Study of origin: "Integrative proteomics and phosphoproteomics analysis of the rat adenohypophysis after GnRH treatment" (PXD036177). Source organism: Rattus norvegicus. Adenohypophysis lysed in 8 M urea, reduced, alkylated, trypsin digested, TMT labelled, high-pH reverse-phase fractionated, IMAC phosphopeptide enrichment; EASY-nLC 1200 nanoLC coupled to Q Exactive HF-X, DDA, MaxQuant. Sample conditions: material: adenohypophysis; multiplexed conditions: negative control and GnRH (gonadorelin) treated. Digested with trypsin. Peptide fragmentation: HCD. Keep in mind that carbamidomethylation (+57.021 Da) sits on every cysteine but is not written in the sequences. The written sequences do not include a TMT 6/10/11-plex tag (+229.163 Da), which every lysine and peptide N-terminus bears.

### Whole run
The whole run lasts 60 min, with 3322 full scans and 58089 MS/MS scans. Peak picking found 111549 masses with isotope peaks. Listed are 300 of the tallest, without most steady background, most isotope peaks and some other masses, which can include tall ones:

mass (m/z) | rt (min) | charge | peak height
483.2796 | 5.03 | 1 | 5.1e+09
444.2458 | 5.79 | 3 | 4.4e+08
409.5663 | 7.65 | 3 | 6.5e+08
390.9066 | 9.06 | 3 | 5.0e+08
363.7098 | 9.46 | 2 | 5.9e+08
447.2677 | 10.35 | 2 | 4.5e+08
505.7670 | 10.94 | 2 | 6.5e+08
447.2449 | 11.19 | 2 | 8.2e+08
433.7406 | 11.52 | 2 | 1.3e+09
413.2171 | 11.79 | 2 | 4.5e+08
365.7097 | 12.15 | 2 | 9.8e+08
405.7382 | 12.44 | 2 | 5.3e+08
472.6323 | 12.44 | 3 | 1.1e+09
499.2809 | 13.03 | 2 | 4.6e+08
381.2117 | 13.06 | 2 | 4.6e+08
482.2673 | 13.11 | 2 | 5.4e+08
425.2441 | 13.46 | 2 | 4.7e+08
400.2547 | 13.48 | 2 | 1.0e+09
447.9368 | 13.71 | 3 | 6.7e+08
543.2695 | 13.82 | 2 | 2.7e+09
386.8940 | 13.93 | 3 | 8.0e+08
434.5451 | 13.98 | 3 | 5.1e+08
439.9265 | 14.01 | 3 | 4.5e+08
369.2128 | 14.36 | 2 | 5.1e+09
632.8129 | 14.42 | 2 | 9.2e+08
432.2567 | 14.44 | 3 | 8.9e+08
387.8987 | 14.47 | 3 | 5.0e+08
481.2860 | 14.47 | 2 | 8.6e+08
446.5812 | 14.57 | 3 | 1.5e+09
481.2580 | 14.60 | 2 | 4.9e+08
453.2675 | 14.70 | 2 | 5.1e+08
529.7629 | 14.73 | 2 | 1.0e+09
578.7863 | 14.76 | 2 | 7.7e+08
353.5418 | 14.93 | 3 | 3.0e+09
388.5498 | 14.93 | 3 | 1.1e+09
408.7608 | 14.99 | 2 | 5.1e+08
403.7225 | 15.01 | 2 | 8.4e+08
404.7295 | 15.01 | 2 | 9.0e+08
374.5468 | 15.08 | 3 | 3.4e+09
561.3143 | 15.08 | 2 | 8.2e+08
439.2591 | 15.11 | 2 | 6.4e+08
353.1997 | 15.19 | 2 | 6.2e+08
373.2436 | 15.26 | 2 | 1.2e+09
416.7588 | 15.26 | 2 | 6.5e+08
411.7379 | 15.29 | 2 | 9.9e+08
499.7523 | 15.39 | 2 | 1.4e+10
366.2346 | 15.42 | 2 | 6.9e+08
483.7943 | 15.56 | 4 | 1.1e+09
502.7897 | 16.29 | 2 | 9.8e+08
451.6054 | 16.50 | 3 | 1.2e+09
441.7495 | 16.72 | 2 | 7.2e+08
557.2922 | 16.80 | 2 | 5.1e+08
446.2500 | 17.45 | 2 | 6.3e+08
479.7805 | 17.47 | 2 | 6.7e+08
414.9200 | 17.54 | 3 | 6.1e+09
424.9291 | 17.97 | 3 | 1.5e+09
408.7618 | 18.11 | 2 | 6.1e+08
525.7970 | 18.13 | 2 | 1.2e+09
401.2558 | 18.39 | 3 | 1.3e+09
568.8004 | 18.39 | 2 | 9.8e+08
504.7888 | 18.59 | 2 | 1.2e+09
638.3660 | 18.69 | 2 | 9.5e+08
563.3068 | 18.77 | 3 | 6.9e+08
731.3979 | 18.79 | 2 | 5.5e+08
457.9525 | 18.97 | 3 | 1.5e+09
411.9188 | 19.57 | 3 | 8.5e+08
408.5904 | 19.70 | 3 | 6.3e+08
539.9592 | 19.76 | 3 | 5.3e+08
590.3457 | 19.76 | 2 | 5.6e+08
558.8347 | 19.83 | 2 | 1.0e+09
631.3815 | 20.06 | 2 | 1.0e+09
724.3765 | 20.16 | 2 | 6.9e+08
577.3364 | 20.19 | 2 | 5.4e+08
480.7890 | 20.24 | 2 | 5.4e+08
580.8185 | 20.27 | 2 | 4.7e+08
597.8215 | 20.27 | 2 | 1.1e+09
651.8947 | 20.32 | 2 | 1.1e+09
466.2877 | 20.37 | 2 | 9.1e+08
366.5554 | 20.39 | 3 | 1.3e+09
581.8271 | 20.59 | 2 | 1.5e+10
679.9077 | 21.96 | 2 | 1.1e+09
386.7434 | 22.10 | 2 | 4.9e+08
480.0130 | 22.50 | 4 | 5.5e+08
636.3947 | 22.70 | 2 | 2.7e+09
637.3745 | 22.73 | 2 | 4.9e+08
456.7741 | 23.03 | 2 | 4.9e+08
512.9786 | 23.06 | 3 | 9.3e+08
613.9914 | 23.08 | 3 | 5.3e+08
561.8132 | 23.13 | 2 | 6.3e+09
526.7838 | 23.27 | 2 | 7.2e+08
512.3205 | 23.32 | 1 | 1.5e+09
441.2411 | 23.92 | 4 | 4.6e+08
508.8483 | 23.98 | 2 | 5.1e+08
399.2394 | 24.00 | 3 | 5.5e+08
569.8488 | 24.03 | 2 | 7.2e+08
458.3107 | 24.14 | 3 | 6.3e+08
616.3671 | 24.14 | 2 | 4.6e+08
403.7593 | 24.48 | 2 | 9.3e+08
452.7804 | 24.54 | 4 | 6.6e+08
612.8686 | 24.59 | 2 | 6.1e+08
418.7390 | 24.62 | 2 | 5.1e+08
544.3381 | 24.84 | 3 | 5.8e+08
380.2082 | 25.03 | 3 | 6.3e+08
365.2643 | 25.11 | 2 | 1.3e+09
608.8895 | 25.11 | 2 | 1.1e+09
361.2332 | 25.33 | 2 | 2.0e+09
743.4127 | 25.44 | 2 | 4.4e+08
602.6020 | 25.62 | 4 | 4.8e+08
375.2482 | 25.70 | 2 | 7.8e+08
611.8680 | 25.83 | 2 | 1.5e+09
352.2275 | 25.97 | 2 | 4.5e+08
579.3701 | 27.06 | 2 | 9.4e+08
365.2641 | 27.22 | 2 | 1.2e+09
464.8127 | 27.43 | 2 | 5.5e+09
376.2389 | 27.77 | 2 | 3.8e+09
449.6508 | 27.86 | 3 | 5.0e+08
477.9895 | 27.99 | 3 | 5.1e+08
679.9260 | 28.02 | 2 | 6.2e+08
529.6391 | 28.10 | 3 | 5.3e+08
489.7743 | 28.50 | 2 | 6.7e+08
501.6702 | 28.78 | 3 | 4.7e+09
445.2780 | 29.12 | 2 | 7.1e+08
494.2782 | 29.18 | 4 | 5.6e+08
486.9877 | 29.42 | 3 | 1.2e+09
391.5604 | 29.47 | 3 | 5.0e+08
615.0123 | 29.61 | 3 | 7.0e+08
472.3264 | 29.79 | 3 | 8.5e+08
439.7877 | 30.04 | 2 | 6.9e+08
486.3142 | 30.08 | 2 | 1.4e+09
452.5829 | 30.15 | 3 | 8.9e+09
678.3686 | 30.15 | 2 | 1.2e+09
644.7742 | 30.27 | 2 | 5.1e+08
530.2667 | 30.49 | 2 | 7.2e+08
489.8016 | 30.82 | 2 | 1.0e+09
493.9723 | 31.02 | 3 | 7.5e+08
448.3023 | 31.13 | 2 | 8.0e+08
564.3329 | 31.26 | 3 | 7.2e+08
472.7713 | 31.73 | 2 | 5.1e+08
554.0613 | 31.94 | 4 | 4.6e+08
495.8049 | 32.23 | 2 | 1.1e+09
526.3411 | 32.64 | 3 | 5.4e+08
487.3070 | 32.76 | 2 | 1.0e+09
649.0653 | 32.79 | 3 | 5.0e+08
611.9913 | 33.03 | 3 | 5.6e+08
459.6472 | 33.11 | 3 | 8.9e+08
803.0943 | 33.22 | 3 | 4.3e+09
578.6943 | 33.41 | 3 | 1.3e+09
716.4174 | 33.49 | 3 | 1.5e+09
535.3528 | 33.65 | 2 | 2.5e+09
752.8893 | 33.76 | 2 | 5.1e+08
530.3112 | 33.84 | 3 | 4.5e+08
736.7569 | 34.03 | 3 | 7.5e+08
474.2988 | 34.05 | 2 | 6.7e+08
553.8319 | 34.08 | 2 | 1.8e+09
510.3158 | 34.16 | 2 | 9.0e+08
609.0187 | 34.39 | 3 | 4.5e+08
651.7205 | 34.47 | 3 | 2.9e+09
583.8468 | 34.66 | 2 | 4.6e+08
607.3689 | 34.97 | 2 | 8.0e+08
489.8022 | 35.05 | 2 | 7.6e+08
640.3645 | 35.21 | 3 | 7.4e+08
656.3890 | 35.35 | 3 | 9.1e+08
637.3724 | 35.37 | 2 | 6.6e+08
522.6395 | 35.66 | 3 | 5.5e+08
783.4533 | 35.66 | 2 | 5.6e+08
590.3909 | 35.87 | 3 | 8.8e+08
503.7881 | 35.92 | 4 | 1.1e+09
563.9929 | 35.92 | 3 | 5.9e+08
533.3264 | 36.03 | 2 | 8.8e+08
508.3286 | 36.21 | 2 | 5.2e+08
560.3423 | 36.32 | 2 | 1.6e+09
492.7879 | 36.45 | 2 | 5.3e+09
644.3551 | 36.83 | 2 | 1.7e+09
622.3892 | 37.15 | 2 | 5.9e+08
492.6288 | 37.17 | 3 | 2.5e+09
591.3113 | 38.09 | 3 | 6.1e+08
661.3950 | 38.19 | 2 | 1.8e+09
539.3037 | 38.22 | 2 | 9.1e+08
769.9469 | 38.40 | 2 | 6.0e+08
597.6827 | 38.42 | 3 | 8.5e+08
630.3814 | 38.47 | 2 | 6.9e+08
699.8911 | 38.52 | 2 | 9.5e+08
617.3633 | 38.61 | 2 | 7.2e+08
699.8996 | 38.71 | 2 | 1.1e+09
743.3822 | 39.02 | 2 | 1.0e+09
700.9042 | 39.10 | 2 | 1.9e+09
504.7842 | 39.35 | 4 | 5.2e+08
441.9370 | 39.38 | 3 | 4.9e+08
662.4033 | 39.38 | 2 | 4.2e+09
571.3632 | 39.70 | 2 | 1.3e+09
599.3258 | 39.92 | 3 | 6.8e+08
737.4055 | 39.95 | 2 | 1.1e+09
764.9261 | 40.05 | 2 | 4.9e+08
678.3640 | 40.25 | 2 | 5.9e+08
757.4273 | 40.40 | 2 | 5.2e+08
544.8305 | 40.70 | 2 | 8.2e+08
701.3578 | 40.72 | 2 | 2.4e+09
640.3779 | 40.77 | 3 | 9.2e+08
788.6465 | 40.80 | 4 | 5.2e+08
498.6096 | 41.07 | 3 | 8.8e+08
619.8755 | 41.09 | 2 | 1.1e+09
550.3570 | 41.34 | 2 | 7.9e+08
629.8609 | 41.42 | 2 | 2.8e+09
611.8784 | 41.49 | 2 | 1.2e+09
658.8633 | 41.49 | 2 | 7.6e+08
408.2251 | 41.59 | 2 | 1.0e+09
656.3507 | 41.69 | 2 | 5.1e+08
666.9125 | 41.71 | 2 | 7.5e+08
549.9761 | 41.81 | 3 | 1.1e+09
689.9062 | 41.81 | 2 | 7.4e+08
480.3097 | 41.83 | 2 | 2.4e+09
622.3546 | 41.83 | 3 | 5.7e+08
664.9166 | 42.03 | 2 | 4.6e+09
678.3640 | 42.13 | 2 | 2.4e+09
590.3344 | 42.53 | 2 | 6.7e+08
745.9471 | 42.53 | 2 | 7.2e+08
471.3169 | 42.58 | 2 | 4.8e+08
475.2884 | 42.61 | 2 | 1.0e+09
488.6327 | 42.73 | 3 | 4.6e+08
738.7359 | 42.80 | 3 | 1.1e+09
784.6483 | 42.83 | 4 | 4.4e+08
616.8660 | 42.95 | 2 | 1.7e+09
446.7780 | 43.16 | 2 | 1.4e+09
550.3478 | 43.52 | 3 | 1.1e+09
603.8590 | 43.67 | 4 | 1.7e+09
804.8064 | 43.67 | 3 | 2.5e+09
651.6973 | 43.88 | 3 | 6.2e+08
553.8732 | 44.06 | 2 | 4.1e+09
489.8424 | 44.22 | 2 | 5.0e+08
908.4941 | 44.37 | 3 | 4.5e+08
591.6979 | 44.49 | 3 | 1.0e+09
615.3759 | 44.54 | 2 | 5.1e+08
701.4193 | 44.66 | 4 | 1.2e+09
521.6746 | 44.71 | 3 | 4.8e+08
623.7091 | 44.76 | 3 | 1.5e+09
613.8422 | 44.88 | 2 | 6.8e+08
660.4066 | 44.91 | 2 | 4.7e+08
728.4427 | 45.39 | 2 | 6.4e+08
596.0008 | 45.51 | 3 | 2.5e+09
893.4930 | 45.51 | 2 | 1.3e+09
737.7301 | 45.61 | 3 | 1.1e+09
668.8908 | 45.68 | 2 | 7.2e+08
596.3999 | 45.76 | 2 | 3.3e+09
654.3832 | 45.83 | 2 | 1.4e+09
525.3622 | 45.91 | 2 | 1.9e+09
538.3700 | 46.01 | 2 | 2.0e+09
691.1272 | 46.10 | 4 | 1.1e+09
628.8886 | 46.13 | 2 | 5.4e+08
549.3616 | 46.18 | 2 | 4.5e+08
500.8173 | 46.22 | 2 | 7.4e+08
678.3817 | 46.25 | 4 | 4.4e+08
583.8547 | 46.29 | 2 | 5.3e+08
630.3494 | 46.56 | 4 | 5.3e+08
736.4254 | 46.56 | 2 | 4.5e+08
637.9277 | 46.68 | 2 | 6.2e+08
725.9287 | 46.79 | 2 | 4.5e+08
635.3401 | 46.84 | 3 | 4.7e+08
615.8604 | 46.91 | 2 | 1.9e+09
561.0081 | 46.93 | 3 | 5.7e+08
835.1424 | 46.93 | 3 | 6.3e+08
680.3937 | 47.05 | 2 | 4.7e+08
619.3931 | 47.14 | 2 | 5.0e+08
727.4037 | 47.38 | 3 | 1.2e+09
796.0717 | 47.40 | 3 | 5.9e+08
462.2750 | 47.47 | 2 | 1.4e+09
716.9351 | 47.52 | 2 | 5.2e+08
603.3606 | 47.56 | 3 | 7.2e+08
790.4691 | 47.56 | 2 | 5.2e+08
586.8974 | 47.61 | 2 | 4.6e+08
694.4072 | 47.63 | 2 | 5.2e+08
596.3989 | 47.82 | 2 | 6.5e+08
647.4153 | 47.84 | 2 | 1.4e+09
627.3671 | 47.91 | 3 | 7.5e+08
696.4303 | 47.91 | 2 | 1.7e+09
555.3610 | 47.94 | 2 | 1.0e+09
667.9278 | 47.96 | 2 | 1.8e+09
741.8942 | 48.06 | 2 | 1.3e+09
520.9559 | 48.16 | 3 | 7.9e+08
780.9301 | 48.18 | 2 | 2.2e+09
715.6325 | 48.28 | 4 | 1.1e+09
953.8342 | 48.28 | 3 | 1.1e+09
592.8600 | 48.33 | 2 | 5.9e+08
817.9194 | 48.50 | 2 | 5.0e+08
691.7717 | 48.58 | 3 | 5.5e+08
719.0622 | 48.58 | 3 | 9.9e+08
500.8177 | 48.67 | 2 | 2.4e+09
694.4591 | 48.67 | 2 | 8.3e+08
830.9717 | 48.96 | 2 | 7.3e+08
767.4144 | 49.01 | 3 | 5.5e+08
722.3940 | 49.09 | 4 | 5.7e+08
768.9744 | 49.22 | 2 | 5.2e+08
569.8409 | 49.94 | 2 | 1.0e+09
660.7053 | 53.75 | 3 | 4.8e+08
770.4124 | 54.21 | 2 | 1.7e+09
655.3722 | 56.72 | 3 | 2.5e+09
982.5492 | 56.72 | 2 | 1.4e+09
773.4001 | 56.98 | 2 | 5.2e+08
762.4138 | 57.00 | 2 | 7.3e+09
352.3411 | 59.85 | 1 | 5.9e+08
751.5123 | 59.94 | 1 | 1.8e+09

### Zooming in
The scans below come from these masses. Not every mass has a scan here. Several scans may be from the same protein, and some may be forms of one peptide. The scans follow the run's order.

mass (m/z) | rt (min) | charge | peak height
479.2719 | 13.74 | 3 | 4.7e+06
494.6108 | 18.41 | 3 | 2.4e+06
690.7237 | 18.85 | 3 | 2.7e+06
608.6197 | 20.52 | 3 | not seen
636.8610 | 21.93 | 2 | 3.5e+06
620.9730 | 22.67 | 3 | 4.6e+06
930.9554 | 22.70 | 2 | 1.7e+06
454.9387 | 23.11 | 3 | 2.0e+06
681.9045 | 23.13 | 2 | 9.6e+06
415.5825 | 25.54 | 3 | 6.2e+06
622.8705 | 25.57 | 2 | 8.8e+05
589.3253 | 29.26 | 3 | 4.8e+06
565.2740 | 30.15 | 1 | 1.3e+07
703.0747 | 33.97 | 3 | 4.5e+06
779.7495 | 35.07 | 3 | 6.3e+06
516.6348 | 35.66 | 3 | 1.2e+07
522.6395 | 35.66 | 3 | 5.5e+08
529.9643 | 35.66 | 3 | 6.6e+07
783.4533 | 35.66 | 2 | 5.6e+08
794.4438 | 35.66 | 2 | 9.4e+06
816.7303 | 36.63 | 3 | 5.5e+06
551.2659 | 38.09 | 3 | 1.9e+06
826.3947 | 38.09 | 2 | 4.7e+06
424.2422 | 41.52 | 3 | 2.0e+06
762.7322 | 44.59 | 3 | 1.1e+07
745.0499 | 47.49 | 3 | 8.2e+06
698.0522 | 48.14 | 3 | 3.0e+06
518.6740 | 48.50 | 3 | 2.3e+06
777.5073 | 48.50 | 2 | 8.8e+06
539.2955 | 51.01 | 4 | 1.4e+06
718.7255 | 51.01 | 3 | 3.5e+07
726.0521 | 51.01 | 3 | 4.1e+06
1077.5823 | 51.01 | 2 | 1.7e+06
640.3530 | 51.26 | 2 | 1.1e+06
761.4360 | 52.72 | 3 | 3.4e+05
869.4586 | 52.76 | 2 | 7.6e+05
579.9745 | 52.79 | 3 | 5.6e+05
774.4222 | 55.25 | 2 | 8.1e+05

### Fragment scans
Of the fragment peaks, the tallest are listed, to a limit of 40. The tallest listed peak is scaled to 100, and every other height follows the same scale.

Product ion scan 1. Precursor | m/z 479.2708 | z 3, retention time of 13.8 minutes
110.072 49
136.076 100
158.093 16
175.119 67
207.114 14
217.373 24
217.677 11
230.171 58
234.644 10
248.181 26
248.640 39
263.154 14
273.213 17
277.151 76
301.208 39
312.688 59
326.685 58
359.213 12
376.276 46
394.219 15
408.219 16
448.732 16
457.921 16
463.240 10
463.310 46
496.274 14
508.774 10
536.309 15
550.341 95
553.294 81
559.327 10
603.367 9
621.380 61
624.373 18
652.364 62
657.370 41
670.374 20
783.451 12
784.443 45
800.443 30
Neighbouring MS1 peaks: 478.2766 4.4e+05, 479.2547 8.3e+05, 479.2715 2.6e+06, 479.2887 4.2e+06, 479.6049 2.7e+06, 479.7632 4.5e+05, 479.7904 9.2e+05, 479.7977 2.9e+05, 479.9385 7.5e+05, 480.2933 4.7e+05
Fragment matches: 376.28 = y1 +K, 463.31 = y2 +S, 550.34 = y3 +S, 621.38 = y4 +A, 784.44 = y5 +Y, 359.21 = b1 +E, 496.27 = b2 +H, 248.64 = b2++, 553.29 = b3 +G, 277.15 = b3++, 652.36 = b4 +V, 326.69 = b4++, 408.22 = b5++ +Y, 603.37 = y4-H2O, 624.37 = a4, 110.07 = Imm-H, 136.08 = Imm-Y, 230.17 = whole tag
Possible identities:
  EHGVYASSK, 99%

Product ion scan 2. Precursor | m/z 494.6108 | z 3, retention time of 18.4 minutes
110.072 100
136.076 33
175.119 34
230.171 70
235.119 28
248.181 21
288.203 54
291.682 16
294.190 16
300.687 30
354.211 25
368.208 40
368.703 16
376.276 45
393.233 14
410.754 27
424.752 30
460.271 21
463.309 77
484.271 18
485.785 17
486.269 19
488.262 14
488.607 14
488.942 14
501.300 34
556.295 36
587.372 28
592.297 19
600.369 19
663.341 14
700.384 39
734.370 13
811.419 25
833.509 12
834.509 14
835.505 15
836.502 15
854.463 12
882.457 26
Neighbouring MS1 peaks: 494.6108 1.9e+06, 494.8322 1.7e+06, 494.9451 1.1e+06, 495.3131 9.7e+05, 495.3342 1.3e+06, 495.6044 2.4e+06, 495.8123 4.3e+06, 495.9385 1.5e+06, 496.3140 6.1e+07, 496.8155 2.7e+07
Fragment matches: 376.28 = y1 +K, 463.31 = y2 +S, 600.37 = y3 +H, 300.69 = y3++, 393.23 = b1 +Y, 556.30 = b2 +Y, 811.42 = b5 +PTG, 882.46 = b6 +A, 291.68 = y3-H2O++, 854.46 = a6, 488.61 = prec-H2O+++, 110.07 = Imm-H, 136.08 = Imm-Y, 230.17 = whole tag, 488.94 = prec-H2O+++ isotope
Possible identities:
  YYPTGAHSK, 99%

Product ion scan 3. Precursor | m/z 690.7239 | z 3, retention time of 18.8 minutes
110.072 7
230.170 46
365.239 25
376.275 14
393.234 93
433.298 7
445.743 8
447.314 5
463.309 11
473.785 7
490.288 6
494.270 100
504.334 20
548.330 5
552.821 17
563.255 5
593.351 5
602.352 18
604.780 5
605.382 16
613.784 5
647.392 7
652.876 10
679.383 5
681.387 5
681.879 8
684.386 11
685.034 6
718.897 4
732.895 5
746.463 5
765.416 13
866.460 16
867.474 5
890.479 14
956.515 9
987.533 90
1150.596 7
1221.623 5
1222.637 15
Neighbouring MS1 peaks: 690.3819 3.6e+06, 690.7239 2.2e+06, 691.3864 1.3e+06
Fragment matches: 376.28 = y1 +K, 447.31 = y2 +A, 504.33 = y3 +G, 605.38 = y4 +T, 765.42 = y5 +C, 866.46 = y6 +T, 473.79 = b4++, 552.82 = b6++ +GT, 602.35 = b7++ +V, 652.88 = b8++ +T, 732.90 = b9++ +C, 593.35 = b7-H2O++, 684.39 = prec-H2O+++, 230.17 = whole tag
Possible identities:
  KETEGTVTCTGAK picked at isotope +1, 99%

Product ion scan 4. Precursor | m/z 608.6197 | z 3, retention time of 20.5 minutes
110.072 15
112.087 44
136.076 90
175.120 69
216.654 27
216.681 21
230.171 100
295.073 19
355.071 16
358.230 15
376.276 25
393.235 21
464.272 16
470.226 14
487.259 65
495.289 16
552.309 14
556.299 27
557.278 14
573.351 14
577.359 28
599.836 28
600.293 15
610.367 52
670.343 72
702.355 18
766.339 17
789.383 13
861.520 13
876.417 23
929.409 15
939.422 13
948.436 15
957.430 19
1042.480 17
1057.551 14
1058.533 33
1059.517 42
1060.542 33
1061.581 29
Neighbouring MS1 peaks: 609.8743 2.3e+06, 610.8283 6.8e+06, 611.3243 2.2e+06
Fragment matches: 175.12 = y1 +R, 487.26 = y4 +PQS, 702.36 = y6 +SQ, 789.38 = y7 +S, 876.42 = y8 +S, 393.24 = b1 +Y, 556.30 = b2 +Y, 670.34 = b3 +N, 948.44 = b5 +YD, 112.09 = Imm-R-NH3, 136.08 = Imm-Y, 230.17 = whole tag
Possible identities:
  YYNYDSSSQPQSR, 99%

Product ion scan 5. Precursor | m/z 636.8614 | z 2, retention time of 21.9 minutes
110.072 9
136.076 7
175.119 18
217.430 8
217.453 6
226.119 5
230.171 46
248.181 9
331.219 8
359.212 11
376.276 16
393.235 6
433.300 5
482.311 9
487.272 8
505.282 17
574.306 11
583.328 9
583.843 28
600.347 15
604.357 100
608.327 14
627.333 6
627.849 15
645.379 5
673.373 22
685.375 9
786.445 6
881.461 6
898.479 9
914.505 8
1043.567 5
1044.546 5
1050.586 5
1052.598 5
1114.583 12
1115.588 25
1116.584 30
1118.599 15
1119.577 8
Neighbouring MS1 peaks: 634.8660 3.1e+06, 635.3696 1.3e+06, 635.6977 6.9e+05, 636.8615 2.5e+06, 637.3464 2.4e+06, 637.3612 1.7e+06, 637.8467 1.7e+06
Fragment matches: 175.12 = y1 +R, 600.35 = y6, 786.45 = y8 +SV, 914.51 = y9 +Q, 359.21 = b1 +E, 487.27 = b2 +Q, 574.31 = b3 +S, 673.37 = b4 +V, 898.48 = b7 +PGA, 583.33 = y6-NH3, 881.46 = b7-NH3, 331.22 = a1, 645.38 = a4, 627.85 = prec-H2O++, 226.12 = int PGA, 230.17 = whole tag
Possible identities:
  EQSVPGALSR, 99%

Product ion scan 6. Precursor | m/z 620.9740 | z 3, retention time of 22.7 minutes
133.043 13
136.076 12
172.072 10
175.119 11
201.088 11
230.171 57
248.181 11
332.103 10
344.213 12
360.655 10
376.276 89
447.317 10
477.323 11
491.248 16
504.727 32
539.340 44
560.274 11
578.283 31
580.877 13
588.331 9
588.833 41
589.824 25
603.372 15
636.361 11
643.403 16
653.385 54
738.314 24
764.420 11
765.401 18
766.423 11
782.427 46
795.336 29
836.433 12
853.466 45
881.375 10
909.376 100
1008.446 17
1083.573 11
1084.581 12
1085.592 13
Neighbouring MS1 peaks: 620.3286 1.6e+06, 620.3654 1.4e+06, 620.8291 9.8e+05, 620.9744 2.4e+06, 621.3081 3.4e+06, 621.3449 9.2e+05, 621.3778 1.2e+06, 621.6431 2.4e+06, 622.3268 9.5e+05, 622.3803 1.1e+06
Fragment matches: 376.28 = y1 +K, 539.34 = y2 +Y, 653.39 = y3 +N, 782.43 = y4 +E, 853.47 = y5 +A, 491.25 = b2 +CT, 578.28 = b3 +S, 738.31 = b4 +C, 795.34 = b5 +G, 909.38 = b6 +N, 1008.45 = b7 +V, 636.36 = y3-NH3, 764.42 = y4-H2O, 765.40 = y4-NH3, 836.43 = y5-NH3, 560.27 = b3-H2O, 172.07 = int GN, 201.09 = int AE, 332.10 = int CGN, 133.04 = Imm-C(cam), 136.08 = Imm-Y, 230.17 = whole tag
Possible identities:
  CTSCGNVAENYK, 99%

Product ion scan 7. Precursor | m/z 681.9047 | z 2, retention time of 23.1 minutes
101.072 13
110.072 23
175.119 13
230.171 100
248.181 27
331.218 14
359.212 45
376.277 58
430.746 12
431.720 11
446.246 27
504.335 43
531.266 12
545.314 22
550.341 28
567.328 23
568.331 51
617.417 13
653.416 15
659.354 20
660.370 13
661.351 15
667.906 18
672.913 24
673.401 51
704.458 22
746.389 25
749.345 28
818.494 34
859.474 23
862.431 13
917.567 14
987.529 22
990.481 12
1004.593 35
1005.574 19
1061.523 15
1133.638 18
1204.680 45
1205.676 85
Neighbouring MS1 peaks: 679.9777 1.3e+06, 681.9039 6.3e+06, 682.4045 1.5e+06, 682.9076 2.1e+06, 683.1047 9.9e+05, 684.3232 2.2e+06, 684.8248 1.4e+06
Fragment matches: 376.28 = y1 +K, 504.34 = y2 +Q, 617.42 = y3 +I, 704.46 = y4 +S, 818.49 = y5 +N, 917.57 = y6 +V, 1004.59 = y7 +S, 359.21 = b1 +E, 446.25 = b2 +S, 545.31 = b3 +V, 659.35 = b4 +N, 746.39 = b5 +S, 859.47 = b6 +I, 987.53 = b7 +Q, 331.22 = a1, 101.07 = Imm-Q, 230.17 = whole tag
Possible identities:
  ESVNSIQK, 99%

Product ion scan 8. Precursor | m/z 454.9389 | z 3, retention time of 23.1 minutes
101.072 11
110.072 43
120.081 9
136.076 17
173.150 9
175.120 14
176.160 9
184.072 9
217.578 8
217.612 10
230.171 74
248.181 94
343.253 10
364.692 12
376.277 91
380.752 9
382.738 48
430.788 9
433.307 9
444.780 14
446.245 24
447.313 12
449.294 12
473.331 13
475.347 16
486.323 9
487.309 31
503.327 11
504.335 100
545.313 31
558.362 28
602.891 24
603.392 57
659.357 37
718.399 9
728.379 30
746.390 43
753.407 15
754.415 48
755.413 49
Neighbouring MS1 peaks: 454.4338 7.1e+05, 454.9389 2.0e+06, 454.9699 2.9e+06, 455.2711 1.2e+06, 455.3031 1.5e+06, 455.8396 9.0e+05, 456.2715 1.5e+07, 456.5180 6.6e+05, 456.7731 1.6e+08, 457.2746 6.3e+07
The same neutral mass as scan 7, in a different charge state and at about the same time. Recurring here: scan 7's b2, b3, b4, b5, y1 and y2.
Fragment matches: 376.28 = y1 +K, 504.34 = y2 +Q, 446.25 = b2 +ES, 545.31 = b3 +V, 659.36 = b4 +N, 746.39 = b5 +S, 486.32 = y2-H2O, 487.31 = y2-NH3, 728.38 = b5-H2O, 718.40 = a5, 101.07 = Imm-Q, 230.17 = whole tag
Possible identities:
  ESVNSIQK, 99%

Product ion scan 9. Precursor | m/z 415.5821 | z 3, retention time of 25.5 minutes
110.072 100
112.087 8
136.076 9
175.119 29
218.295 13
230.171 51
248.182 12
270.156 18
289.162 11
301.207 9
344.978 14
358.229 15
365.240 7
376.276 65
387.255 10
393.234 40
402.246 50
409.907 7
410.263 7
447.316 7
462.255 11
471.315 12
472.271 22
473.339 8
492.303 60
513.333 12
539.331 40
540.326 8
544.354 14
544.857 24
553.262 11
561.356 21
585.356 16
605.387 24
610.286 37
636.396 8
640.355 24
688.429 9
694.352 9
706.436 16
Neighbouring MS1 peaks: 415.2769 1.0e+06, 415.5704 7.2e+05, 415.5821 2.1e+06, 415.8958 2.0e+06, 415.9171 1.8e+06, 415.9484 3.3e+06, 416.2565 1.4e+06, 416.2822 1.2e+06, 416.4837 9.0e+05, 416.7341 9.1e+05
Fragment matches: 175.12 = y1 +R, 289.16 = y2 +N, 402.25 = y3 +L, 270.16 = y4++ +H, 640.36 = y5 +T, 393.23 = b1 +Y, 492.30 = b2 +V, 605.39 = b3 +I, 706.44 = b4 +T, 688.43 = b4-H2O, 365.24 = a1, 409.91 = prec-NH3+++, 110.07 = Imm-H, 112.09 = Imm-R-NH3, 136.08 = Imm-Y, 230.17 = whole tag
Possible identities:
  YVITHLNR, 99%

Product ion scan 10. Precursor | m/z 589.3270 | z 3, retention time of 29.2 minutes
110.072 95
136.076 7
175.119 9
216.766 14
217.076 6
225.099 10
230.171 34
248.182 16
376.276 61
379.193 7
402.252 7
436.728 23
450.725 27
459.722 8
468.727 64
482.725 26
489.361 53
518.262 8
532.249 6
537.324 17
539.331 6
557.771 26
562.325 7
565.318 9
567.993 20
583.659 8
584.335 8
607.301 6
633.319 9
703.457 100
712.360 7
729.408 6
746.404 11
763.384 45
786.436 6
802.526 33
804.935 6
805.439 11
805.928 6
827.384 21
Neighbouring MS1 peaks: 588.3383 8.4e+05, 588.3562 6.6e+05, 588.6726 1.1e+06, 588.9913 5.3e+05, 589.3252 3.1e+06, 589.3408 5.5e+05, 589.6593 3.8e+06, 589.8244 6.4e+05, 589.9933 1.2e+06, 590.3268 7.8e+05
Fragment matches: 376.28 = y1 +K, 489.36 = y2 +I, 703.46 = y4 +DV, 802.53 = y5 +V, 402.25 = b2 +AT, 565.32 = b3 +Y, 712.36 = b4 +M(+15.99), 827.38 = b5 +D, 482.73 = b6++ +H, 763.38 = b5-CH4SO, 537.32 = a3, 567.99 = prec-CH4SO+++, 110.07 = Imm-H, 136.08 = Imm-Y, 230.17 = whole tag
Possible identities:
  ATYM(+15.99)DHVDVIK, 99%

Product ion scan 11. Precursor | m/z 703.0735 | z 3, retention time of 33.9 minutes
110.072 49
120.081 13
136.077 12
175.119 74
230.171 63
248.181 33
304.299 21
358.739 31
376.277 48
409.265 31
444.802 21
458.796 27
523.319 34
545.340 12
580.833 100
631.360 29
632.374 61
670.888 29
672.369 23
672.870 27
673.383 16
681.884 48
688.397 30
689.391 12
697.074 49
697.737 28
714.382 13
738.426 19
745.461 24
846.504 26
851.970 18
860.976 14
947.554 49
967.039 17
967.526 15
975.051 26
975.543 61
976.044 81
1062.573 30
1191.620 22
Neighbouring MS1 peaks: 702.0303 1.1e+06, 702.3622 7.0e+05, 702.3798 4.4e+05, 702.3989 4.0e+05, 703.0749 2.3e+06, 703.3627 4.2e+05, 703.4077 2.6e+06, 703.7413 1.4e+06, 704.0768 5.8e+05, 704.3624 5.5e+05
Fragment matches: 175.12 = y1 +R, 545.34 = y5, 632.37 = y6 +S, 745.46 = y7 +I, 846.50 = y8 +T, 947.55 = y9 +T, 1062.57 = y10 +D, 1191.62 = y11 +E, 358.74 = b2++ +KE, 409.27 = b3++ +T, 458.80 = b4++ +V, 523.32 = b5++ +E, 580.83 = b6++ +D, 631.36 = b7++ +T, 681.88 = b8++ +T, 738.43 = b9++ +I, 860.98 = b12++ +STG, 967.04 = b14++ +LV, 672.87 = b8-H2O++, 851.97 = b12-H2O++, 697.07 = prec-H2O+++, 230.17 = whole tag
Possible identities:
  KETVEDTTISTGLVR, 99%

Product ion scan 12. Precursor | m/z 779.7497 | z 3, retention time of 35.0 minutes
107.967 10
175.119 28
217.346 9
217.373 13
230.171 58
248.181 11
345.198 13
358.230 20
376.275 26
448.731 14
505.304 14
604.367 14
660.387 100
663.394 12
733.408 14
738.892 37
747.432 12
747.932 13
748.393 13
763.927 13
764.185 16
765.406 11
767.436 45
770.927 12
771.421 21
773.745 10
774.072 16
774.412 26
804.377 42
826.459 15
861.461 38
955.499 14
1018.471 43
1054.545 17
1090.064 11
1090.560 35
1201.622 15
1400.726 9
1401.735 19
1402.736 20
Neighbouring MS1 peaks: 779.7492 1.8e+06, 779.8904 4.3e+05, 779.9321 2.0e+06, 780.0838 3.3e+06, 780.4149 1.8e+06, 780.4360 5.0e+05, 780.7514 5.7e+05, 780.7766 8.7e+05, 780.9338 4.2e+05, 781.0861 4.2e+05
Fragment matches: 175.12 = y1 +R, 861.46 = y7, 660.39 = y9++ +TK, 767.44 = y11++ +VD, 345.20 = b1 +D, 804.38 = b5, 1018.47 = b7 +VD, 738.89 = b9++ +TK, 773.75 = prec-H2O+++, 774.07 = prec-NH3+++, 230.17 = whole tag, 774.41 = prec-NH3+++ isotope
Possible identities:
  DCLADVDTKPAYQNLR, 90%

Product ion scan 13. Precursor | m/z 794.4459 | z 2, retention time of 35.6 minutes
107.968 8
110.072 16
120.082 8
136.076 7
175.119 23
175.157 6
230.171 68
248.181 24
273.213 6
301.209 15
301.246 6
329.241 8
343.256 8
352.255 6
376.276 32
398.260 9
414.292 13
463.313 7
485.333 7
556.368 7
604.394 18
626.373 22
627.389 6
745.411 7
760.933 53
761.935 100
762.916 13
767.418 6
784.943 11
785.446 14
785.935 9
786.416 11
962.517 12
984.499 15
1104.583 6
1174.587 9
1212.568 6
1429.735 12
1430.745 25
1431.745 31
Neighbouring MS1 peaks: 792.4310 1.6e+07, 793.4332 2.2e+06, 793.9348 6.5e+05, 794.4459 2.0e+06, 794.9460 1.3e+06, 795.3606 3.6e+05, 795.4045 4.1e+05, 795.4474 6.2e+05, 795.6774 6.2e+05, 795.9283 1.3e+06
Fragment matches: 376.28 = y1 +K, 626.37 = y3 +VE(+21.98), 1174.59 = y9, 301.21 = b1 +A, 414.29 = b2 +L, 485.33 = b3 +A, 556.37 = b4 +A, 962.52 = b8, 273.21 = a1, 785.45 = prec-H2O++, 785.94 = prec-NH3++, 136.08 = Imm-Y, 230.17 = whole tag
Possible identities:
  ALAAAGYDVEK + a sodium ion in place of a proton (+21.982 Da) (site open), 90%

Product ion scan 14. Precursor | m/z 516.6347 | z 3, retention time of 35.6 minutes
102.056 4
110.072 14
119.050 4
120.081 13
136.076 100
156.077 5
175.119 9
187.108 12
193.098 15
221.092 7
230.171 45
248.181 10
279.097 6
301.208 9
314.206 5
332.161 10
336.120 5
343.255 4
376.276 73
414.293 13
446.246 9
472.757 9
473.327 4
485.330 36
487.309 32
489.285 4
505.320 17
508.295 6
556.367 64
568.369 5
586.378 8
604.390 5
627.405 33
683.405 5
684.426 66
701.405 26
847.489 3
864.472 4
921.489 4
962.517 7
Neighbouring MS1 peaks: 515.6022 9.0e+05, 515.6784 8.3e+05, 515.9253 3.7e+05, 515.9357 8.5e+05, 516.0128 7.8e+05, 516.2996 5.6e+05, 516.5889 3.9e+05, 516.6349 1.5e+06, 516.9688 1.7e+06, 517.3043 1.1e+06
Relative to scan 13, the neutral mass is about 39.99 Da lighter. Recurring here: that scan's b1, b2, b3, b4 and y1.
Fragment matches: 376.28 = y1 +K, 505.32 = y2 +E, 604.39 = y3 +V, 701.41 = y4 +D(-18.01), 864.47 = y5 +Y, 921.49 = y6 +G, 301.21 = b1 +A, 414.29 = b2 +L, 485.33 = b3 +A, 556.37 = b4 +A, 627.41 = b5 +A, 684.43 = b6 +G, 847.49 = b7 +Y, 487.31 = y2-H2O, 586.38 = y3-H2O, 193.10 = int GY-CO, 221.09 = int GY, 102.06 = Imm-E, 136.08 = Imm-Y, 230.17 = whole tag
Possible identities:
  ALAAAGYD(-18.01)VEK, 80%
  ALAAAGYDVE(-18.01)K, 5%

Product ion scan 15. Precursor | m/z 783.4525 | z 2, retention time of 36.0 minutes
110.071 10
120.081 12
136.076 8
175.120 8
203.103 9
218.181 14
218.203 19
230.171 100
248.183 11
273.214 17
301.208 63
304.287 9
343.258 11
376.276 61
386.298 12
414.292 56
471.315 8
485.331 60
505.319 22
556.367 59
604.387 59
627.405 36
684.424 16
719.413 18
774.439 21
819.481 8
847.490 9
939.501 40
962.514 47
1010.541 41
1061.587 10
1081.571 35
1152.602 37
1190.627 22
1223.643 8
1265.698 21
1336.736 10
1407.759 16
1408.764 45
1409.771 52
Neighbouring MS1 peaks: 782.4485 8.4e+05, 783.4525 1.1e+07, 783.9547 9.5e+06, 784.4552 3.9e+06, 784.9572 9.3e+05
Against scan 13, the neutral mass is about 21.99 Da lighter. Recurring here: scan 13's b1, b2, b3, b4, b8 and y1. Moved by the same mass: that scan's y3 to 604.39, y9 to 1152.60.
Fragment matches: 376.28 = y1 +K, 505.32 = y2 +E, 604.39 = y3 +V, 719.41 = y4 +D, 939.50 = y6 +GY, 1010.54 = y7 +A, 1081.57 = y8 +A, 1152.60 = y9 +A, 1265.70 = y10 +L, 301.21 = b1 +A, 414.29 = b2 +L, 485.33 = b3 +A, 556.37 = b4 +A, 627.41 = b5 +A, 684.42 = b6 +G, 847.49 = b7 +Y, 962.51 = b8 +D, 1061.59 = b9 +V, 1190.63 = b10 +E, 273.21 = a1, 386.30 = a2, 774.44 = prec-H2O++, 136.08 = Imm-Y, 230.17 = whole tag
Possible identities:
  ALAAAGYDVEK, 99%

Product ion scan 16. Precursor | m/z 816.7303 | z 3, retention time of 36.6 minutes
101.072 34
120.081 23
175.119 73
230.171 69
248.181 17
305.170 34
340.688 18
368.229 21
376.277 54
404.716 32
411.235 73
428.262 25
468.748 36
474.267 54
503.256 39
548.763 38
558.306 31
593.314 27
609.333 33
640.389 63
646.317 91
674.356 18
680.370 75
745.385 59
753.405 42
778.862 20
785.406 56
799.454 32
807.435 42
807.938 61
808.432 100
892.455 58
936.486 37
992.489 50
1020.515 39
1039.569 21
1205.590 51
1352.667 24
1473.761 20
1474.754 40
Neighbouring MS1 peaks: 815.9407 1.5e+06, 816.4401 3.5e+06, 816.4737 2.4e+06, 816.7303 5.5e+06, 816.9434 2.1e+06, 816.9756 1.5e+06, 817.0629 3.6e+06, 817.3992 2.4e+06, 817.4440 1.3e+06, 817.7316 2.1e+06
Fragment matches: 175.12 = y1 +R, 474.27 = y4 +ALD, 646.32 = y6 +GD, 745.39 = y7 +V, 892.46 = y8 +F, 1020.52 = y9 +Q, 1205.59 = y11 +GQ, 1352.67 = y12 +F, 609.33 = b4, 305.17 = b4++, 680.37 = b5 +A, 340.69 = b5++, 808.43 = b6 +Q, 404.72 = b6++, 936.49 = b7 +Q, 468.75 = b7++, 548.76 = b8++ +C, 778.86 = b12++, 101.07 = Imm-Q, 120.08 = Imm-F, 230.17 = whole tag
Possible identities:
  HGNAAQQCFGQQFVGDALDR, 99%

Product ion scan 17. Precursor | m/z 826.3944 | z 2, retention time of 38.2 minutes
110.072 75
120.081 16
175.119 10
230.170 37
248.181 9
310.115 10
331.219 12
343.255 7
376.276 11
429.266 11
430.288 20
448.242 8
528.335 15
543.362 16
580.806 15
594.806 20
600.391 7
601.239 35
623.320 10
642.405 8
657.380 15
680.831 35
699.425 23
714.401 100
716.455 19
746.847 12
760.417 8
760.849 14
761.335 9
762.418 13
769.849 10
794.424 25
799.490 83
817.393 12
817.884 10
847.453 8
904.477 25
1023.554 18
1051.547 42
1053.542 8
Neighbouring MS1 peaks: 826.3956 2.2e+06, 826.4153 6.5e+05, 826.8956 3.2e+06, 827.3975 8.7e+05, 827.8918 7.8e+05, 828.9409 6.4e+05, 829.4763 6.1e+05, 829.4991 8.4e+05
Fragment matches: 601.24 = y5, 331.22 = b1 +T, 430.29 = b2 +V, 543.36 = b3 +I, 600.39 = b4 +G, 760.42 = b5 +C, 847.45 = b6 +S, 904.48 = b7 +G, 1051.55 = b8 +F, 594.81 = b9++ +H, 623.32 = b10++ +G, 680.83 = b11++ +D, 760.85 = b12++ +C, 1023.55 = a8, 817.39 = prec-H2O++, 817.88 = prec-NH3++, 310.12 = int HGD, 110.07 = Imm-H, 120.08 = Imm-F, 230.17 = whole tag
Possible identities:
  TVIGCSGFHGDCL, 99%

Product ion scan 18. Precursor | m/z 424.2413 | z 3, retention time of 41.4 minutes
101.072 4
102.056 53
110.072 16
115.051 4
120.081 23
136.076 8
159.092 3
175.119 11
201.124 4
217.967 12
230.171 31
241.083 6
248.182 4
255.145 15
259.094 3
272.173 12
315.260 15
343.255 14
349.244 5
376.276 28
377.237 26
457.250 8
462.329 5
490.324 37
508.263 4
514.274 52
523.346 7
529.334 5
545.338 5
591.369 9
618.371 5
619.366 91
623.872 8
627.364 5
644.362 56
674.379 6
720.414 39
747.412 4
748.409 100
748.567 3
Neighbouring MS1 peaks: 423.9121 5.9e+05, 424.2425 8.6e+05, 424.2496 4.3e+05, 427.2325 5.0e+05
Fragment matches: 175.12 = y1 +R, 272.17 = y2 +P, 457.25 = y4 +GQ, 514.27 = y5 +G, 627.36 = y6 +I, 343.26 = b1 +I, 529.33 = b2 +W, 644.36 = b3 +D, 255.15 = y2-NH3, 315.26 = a1, 101.07 = Imm-Q, 159.09 = Imm-W, 230.17 = whole tag
Possible identities:
  IWDIGGQPR, 50%
  LWDIGGQPR, 50%

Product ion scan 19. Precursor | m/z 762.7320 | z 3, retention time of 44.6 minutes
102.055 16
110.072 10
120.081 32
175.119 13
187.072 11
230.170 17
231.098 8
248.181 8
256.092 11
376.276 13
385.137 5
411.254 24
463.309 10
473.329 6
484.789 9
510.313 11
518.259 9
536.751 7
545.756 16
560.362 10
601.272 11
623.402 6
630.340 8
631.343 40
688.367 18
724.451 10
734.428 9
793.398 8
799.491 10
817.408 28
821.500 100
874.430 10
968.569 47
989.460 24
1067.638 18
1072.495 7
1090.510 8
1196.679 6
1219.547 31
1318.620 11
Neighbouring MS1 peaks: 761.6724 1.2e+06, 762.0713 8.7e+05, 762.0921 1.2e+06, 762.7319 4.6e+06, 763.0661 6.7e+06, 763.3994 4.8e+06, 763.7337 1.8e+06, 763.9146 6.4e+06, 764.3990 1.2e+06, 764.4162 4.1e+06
Fragment matches: 175.12 = y1 +R, 510.31 = y4 +HVV, 623.40 = y5 +L, 724.45 = y6 +T, 821.50 = y7 +P, 411.25 = y7++, 968.57 = y8 +F, 484.79 = y8++, 1067.64 = y9 +V, 1196.68 = y10 +E, 518.26 = b3 +ACG, 631.34 = b4 +L, 688.37 = b5 +G, 817.41 = b6 +E, 874.43 = b7 +G, 989.46 = b8 +D, 1090.51 = b9 +T, 1219.55 = b10 +E, 1318.62 = b11 +V, 1072.50 = b9-H2O, 187.07 = int GE, 231.10 = int TE, 102.06 = Imm-E, 110.07 = Imm-H, 120.08 = Imm-F, 230.17 = whole tag
Possible identities:
  ACGLGEGDTEVFPTLHVVR, 99%

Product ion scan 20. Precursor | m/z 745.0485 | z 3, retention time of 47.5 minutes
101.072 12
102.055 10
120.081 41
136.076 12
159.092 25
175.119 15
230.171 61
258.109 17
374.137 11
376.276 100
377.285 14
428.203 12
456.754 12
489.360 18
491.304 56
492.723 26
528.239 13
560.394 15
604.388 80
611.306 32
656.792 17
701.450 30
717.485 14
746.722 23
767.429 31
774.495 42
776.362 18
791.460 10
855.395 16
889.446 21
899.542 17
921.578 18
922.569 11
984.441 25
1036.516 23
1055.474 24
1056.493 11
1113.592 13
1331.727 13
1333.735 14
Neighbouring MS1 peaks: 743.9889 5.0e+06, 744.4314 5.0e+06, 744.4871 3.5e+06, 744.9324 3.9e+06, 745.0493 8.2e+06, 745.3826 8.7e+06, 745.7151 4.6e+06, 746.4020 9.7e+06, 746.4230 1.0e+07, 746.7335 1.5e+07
Fragment matches: 376.28 = y1 +K, 491.30 = y2 +D, 604.39 = y3 +L, 774.50 = y5 +GI, 611.31 = b3 +YMS, 855.40 = b5 +PM(+15.99), 984.44 = b6 +E, 1055.47 = b7 +A, 258.11 = int QE, 374.14 = int PM(+15.99)E, 101.07 = Imm-Q, 102.06 = Imm-E, 120.08 = Imm-F, 136.08 = Imm-Y, 230.17 = whole tag
Possible identities:
  YMSPM(+15.99)EAQEFGILDK, 95%

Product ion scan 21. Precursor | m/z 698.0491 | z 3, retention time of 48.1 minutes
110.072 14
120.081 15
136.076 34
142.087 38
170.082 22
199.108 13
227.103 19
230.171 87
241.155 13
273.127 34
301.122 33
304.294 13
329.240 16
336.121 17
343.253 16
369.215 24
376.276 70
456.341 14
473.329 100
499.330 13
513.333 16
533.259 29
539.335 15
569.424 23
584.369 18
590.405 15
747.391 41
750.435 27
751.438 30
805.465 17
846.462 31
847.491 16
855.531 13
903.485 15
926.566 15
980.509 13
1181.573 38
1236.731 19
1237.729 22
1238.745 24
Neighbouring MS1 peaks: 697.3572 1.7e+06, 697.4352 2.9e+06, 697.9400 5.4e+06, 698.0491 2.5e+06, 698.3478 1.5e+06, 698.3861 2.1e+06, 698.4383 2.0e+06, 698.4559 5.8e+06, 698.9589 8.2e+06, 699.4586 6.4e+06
Fragment matches: 376.28 = y1 +K, 473.33 = y2 +P, 533.26 = b3 +GMD, 747.39 = b5 +TL, 846.46 = b6 +V, 903.49 = b7 +G, 1181.57 = b9 +YD, 584.37 = y3-H2O, 336.12 = int GYD, 136.08 = Imm-Y, 230.17 = whole tag
Possible identities:
  GMDTLVGYDLVPEPK, 90%

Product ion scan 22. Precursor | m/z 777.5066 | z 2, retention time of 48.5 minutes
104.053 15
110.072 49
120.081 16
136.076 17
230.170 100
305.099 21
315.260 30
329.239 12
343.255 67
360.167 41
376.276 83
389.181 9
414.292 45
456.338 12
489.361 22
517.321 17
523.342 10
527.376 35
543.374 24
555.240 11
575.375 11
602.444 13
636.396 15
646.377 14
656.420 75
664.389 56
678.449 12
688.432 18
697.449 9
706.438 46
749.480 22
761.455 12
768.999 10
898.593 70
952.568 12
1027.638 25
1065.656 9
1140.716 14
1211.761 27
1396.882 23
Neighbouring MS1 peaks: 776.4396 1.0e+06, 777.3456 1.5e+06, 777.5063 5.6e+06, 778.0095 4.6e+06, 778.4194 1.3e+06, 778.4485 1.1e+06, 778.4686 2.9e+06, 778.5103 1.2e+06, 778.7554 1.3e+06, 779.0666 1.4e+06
Fragment matches: 376.28 = y1 +K, 489.36 = y2 +L, 602.44 = y3 +L, 898.59 = y6 +PAQ, 1027.64 = y7 +E, 1140.72 = y8 +I, 1211.76 = y9 +A, 343.26 = b1 +I, 414.29 = b2 +A, 527.38 = b3 +I, 656.42 = b4 +E, 952.57 = b7 +PAQ, 1065.66 = b8 +L, 315.26 = a1, 769.00 = prec-NH3++, 230.17 = whole tag
Possible identities:
  IAIEPAQLLK, 99%

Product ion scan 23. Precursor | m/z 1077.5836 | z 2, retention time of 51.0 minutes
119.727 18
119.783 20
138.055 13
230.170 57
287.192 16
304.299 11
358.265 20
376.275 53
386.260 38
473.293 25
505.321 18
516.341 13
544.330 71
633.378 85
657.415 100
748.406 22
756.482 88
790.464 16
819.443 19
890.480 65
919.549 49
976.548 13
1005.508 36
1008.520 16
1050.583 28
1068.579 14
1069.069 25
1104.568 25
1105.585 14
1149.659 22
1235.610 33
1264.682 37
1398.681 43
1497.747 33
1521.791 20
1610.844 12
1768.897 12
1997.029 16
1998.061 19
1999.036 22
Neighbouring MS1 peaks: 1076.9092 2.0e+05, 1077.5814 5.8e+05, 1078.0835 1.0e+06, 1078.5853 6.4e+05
Fragment matches: 376.28 = y1 +K, 505.32 = y2 +E, 633.38 = y3 +Q, 748.41 = y4 +D, 819.44 = y5 +A, 890.48 = y6 +A, 1005.51 = y7 +D, 1104.57 = y8 +V, 1235.61 = y9 +M, 1398.68 = y10 +Y, 1497.75 = y11 +V, 1610.84 = y12 +I, 1768.90 = y14 +SA, 287.19 = b1 +G, 386.26 = b2 +V, 473.29 = b3 +S, 544.33 = b4 +A, 657.42 = b5 +I, 756.48 = b6 +V, 919.55 = b7 +Y, 1050.58 = b8 +M, 1149.66 = b9 +V, 1264.68 = b10 +D, 1521.79 = b13 +AAD, 358.27 = a2, 1068.58 = prec-H2O++, 1069.07 = prec-NH3++, 230.17 = whole tag
Possible identities:
  GVSAIVYMVDAADQEK, 99%

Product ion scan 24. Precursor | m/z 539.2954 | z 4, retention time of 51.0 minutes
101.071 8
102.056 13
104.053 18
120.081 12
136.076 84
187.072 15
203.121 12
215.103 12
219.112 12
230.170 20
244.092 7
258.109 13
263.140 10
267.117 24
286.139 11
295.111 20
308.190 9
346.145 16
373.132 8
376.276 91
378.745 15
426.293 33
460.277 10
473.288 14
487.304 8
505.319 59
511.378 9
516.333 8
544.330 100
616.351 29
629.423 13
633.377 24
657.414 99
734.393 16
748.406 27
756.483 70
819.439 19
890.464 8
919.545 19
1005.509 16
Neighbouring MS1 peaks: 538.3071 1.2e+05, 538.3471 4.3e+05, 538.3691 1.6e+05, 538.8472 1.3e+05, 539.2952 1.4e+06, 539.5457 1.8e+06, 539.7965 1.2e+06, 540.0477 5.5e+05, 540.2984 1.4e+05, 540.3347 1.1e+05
The same neutral mass as scan 23, in a different charge state and at about the same time. Recurring here: that scan's b6, b7, y1, y2, y3, y4, y5 and y7.
Fragment matches: 376.28 = y1 +K, 505.32 = y2 +E, 633.38 = y3 +Q, 748.41 = y4 +D, 819.44 = y5 +A, 1005.51 = y7 +DA, 473.29 = b3 +GVS, 544.33 = b4 +A, 657.41 = b5 +I, 756.48 = b6 +V, 919.55 = b7 +Y, 487.30 = y2-H2O, 616.35 = y3-NH3, 308.19 = y3-H2O++, 516.33 = a4, 629.42 = a5, 187.07 = int DA, 215.10 = int VD, 244.09 = int DQ, 258.11 = int QE, 263.14 = int VY, 267.12 = int YM-CO, 286.14 = int VDA, 295.11 = int YM, 346.15 = int MVD, 101.07 = Imm-Q, 102.06 = Imm-E, 104.05 = Imm-M, 136.08 = Imm-Y, 230.17 = whole tag
Possible identities:
  GVSAIVYMVDAADQEK, 99%

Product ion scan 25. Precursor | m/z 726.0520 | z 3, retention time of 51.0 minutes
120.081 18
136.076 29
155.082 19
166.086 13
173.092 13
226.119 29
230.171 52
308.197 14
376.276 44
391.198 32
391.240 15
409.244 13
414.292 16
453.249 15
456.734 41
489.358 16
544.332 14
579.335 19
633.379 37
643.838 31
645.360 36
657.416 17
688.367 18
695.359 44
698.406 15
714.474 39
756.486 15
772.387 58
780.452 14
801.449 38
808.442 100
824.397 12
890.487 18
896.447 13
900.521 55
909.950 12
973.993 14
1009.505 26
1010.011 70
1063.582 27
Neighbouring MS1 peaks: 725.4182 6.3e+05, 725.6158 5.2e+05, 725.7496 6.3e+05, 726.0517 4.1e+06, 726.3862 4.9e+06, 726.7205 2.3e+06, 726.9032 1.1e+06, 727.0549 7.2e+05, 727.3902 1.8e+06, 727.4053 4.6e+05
Fragment matches: 376.28 = y1 +K, 633.38 = y3 +QE, 890.49 = y6 +AAD, 544.33 = b4, 657.42 = b5 +I, 756.49 = b6 +V, 136.08 = Imm-Y, 230.17 = whole tag
Possible identities:
  GVSAIVYMVDAADQEK + a sodium ion in place of a proton (+21.982 Da) (site open), 40%

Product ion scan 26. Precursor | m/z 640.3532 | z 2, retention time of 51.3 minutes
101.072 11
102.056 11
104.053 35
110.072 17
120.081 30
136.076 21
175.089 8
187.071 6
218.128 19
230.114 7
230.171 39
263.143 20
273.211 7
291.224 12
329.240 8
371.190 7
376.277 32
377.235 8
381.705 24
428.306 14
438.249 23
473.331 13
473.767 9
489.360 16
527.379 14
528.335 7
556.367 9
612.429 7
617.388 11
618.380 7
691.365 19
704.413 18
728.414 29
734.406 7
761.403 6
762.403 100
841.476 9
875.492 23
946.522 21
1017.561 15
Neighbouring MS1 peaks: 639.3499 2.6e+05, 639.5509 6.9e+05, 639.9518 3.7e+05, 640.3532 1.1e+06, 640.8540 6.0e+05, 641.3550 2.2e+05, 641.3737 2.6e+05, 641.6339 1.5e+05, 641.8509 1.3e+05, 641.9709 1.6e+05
Fragment matches: 263.14 = y2 +ML, 691.37 = b5, 762.40 = b6 +A, 875.49 = b7 +I, 946.52 = b8 +A, 1017.56 = b9 +A, 273.21 = a1, 734.41 = a6, 230.11 = int TGA, 104.05 = Imm-M, 230.17 = whole tag
Possible identities:
  AMTTGAIAAML, 99%

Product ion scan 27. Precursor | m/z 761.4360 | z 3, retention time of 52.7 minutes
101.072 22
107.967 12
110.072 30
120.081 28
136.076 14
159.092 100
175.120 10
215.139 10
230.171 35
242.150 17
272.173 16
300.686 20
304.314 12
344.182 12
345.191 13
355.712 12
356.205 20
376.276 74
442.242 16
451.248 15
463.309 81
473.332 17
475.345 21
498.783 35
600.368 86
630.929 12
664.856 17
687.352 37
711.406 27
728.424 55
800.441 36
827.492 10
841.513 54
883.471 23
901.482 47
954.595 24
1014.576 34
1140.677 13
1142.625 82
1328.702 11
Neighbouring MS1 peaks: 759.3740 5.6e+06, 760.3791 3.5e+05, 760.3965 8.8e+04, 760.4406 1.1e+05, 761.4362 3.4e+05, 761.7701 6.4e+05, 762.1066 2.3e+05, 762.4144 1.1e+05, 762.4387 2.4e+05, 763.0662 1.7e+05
Fragment matches: 376.28 = y1 +K, 463.31 = y2 +S, 600.37 = y3 +H, 300.69 = y3++, 728.42 = y4 +Q, 841.51 = y5 +I, 954.60 = y6 +L, 1140.68 = y7 +W, 687.35 = b4, 800.44 = b5 +I, 901.48 = b6 +T, 1014.58 = b7 +L, 1142.63 = b8 +Q, 1328.70 = b9 +W, 711.41 = y4-NH3, 355.71 = y4-H2O++, 356.21 = y4-NH3++, 883.47 = b6-H2O, 215.14 = int IT, 242.15 = int LQ, 101.07 = Imm-Q, 110.07 = Imm-H, 159.09 = Imm-W, 230.17 = whole tag
Possible identities:
  DNIDITLQWLIQHSK, 99%

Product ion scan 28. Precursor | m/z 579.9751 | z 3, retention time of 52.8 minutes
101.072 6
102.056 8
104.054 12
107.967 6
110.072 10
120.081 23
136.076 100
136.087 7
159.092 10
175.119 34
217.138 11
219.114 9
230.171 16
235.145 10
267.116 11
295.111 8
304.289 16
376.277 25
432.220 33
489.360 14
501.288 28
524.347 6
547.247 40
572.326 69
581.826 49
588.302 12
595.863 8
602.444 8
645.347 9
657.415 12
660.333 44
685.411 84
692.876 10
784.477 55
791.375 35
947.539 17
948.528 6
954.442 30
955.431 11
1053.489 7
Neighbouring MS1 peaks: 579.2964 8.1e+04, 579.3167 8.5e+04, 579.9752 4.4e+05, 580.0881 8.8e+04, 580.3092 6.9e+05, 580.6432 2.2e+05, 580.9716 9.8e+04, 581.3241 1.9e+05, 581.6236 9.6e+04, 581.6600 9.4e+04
Fragment matches: 175.12 = y1 +R, 432.22 = y4 +AAD, 547.25 = y5 +D, 660.33 = y6 +I, 791.38 = y7 +M, 954.44 = y8 +Y, 501.29 = b3 +GVN(+0.98), 572.33 = b4 +A, 685.41 = b5 +I, 784.48 = b6 +V, 947.54 = b7 +Y, 657.42 = a5, 267.12 = int YM-CO, 295.11 = int YM, 104.05 = Imm-M, 136.08 = Imm-Y, 230.17 = whole tag
Possible identities:
  GVN(+0.98)AIVYMIDAADR, 95%

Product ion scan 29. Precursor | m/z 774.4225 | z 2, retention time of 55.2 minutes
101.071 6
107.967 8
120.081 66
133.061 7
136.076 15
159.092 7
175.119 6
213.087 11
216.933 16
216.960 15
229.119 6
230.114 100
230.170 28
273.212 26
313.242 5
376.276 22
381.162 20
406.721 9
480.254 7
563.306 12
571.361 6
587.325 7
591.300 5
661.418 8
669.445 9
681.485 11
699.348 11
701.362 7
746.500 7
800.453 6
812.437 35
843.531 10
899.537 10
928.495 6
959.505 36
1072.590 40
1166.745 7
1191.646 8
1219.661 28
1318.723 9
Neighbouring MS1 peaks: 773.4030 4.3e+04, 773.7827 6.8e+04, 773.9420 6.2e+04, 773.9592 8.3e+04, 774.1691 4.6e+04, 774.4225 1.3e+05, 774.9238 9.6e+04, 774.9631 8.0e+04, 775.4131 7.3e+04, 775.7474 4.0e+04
Fragment matches: 133.06 = y1 +N, 230.11 = y2 +P, 699.35 = b4, 812.44 = b5 +I, 959.51 = b6 +F, 1072.59 = b7 +L, 1219.66 = b8 +F, 1318.72 = b9 +V, 213.09 = y2-NH3, 120.08 = Imm-F, 230.17 = whole tag
Possible identities:
  PEENIFLFVPN, 99%

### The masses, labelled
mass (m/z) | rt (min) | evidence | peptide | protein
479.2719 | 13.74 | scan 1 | EHGVYASSK | Dhx38
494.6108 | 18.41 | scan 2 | YYPTGAHSK | Sema3e
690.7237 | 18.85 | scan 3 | KETEGTVTCTGAK picked at isotope +1 | Bod1l1
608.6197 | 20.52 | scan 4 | YYNYDSSSQPQSR | Gba2
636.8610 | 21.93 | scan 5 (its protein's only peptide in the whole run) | EQSVPGALSR | Lix1l (rests on one peptide)
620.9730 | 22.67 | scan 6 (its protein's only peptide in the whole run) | CTSCGNVAENYK | Sirt5 (rests on one peptide)
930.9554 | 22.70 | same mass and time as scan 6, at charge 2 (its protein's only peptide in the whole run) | CTSCGNVAENYK | Sirt5 (rests on one peptide)
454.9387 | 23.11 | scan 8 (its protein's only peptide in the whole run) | ESVNSIQK | Crat (rests on one peptide)
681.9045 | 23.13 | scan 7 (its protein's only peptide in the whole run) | ESVNSIQK | Crat (rests on one peptide)
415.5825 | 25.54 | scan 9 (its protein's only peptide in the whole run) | YVITHLNR | Arhgap5 (rests on one peptide)
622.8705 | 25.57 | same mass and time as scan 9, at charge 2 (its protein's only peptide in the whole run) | YVITHLNR | Arhgap5 (rests on one peptide)
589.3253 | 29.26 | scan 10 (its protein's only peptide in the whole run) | ATYM(+15.99)DHVDVIK | Zwint (rests on one peptide)
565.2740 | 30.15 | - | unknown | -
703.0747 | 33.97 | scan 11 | KETVEDTTISTGLVR | Bod1l1
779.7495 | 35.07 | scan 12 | DCLADVDTKPAYQNLR | Bod1l1
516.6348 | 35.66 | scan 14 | ALAAAGYD(-18.01)VEK (site uncertain) | H1-4 (or a close relative)
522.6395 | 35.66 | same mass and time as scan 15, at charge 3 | ALAAAGYDVEK | H1-4 (or a close relative)
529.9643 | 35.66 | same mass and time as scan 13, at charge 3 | ALAAAGYDVEK and a sodium ion in place of a proton (+21.982 Da), position not fixed by the fragments | H1-4 (or a close relative)
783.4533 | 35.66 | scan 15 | ALAAAGYDVEK | H1-4 (or a close relative)
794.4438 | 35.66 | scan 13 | ALAAAGYDVEK, carrying a sodium ion in place of a proton (+21.982 Da) at an undetermined site | H1-4 (or a close relative)
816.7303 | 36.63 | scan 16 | HGNAAQQCFGQQFVGDALDR | Sema3e
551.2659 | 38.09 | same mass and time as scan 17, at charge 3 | TVIGCSGFHGDCL | Psmb1
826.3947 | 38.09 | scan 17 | TVIGCSGFHGDCL | Psmb1
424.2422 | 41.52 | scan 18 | IWDIGGQPR (I or L uncertain) | Arl8b
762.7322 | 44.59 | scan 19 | ACGLGEGDTEVFPTLHVVR | Gba2
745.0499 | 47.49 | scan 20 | YMSPM(+15.99)EAQEFGILDK | Clpp
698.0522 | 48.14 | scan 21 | GMDTLVGYDLVPEPK | Cox5a (or a close relative)
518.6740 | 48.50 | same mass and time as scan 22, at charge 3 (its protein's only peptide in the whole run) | IAIEPAQLLK | Tns3 (rests on one peptide)
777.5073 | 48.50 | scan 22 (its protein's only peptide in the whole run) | IAIEPAQLLK | Tns3 (rests on one peptide)
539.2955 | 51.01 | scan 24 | GVSAIVYMVDAADQEK | a variant or close relative of Arl8b
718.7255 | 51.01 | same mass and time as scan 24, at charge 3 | GVSAIVYMVDAADQEK | a variant or close relative of Arl8b
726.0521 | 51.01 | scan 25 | GVSAIVYMVDAADQEK + a sodium ion in place of a proton (+21.982 Da) (site open) (only a guess) | a variant or close relative of Arl8b, if the peptide is right
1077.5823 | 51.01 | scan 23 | GVSAIVYMVDAADQEK | a variant or close relative of Arl8b
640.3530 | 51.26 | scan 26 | AMTTGAIAAML | Psmb1
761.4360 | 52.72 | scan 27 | DNIDITLQWLIQHSK | Arl8b
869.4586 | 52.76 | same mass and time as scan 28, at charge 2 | GVN(+0.98)AIVYMIDAADR | Arl8b
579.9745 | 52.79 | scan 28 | GVN(+0.98)AIVYMIDAADR | Arl8b
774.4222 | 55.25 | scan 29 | PEENIFLFVPN | Cdipt

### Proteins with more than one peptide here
- Scans 2 and 16: 2 peptides of Sema domain, immunoglobulin domain (Ig), short basic domain, secreted, (Semaphorin) 3E (Predicted) (Sema3e, A6K5F8). These scans cover residues 547-555 and 565-584 of its 775 residues.
- Scans 3, 11 and 12: 3 peptides of Biorientation of chromosomes in cell division 1-like 1 (Bod1l1, M0RC54). These scans cover residues 71-86, 1702-1714 and 1974-1988 of its 3039 residues.
- Scans 4 and 19: 2 peptides of Non-lysosomal glucosylceramidase (Gba2, Q5M868). These scans cover residues 726-738 and 753-771 of its 912 residues.
- Scans 17 and 26: 2 peptides of Proteasome subunit beta type-1 (Psmb1, P18421). These scans cover residues 77-89 and 109-119 of its 240 residues.
- Scans 18, 23, 24, 27 and 28: 4 peptides of ADP-ribosylation factor-like protein 8B (Arl8b, Q66HA6) or of its close relatives. Scan 25 may belong here too.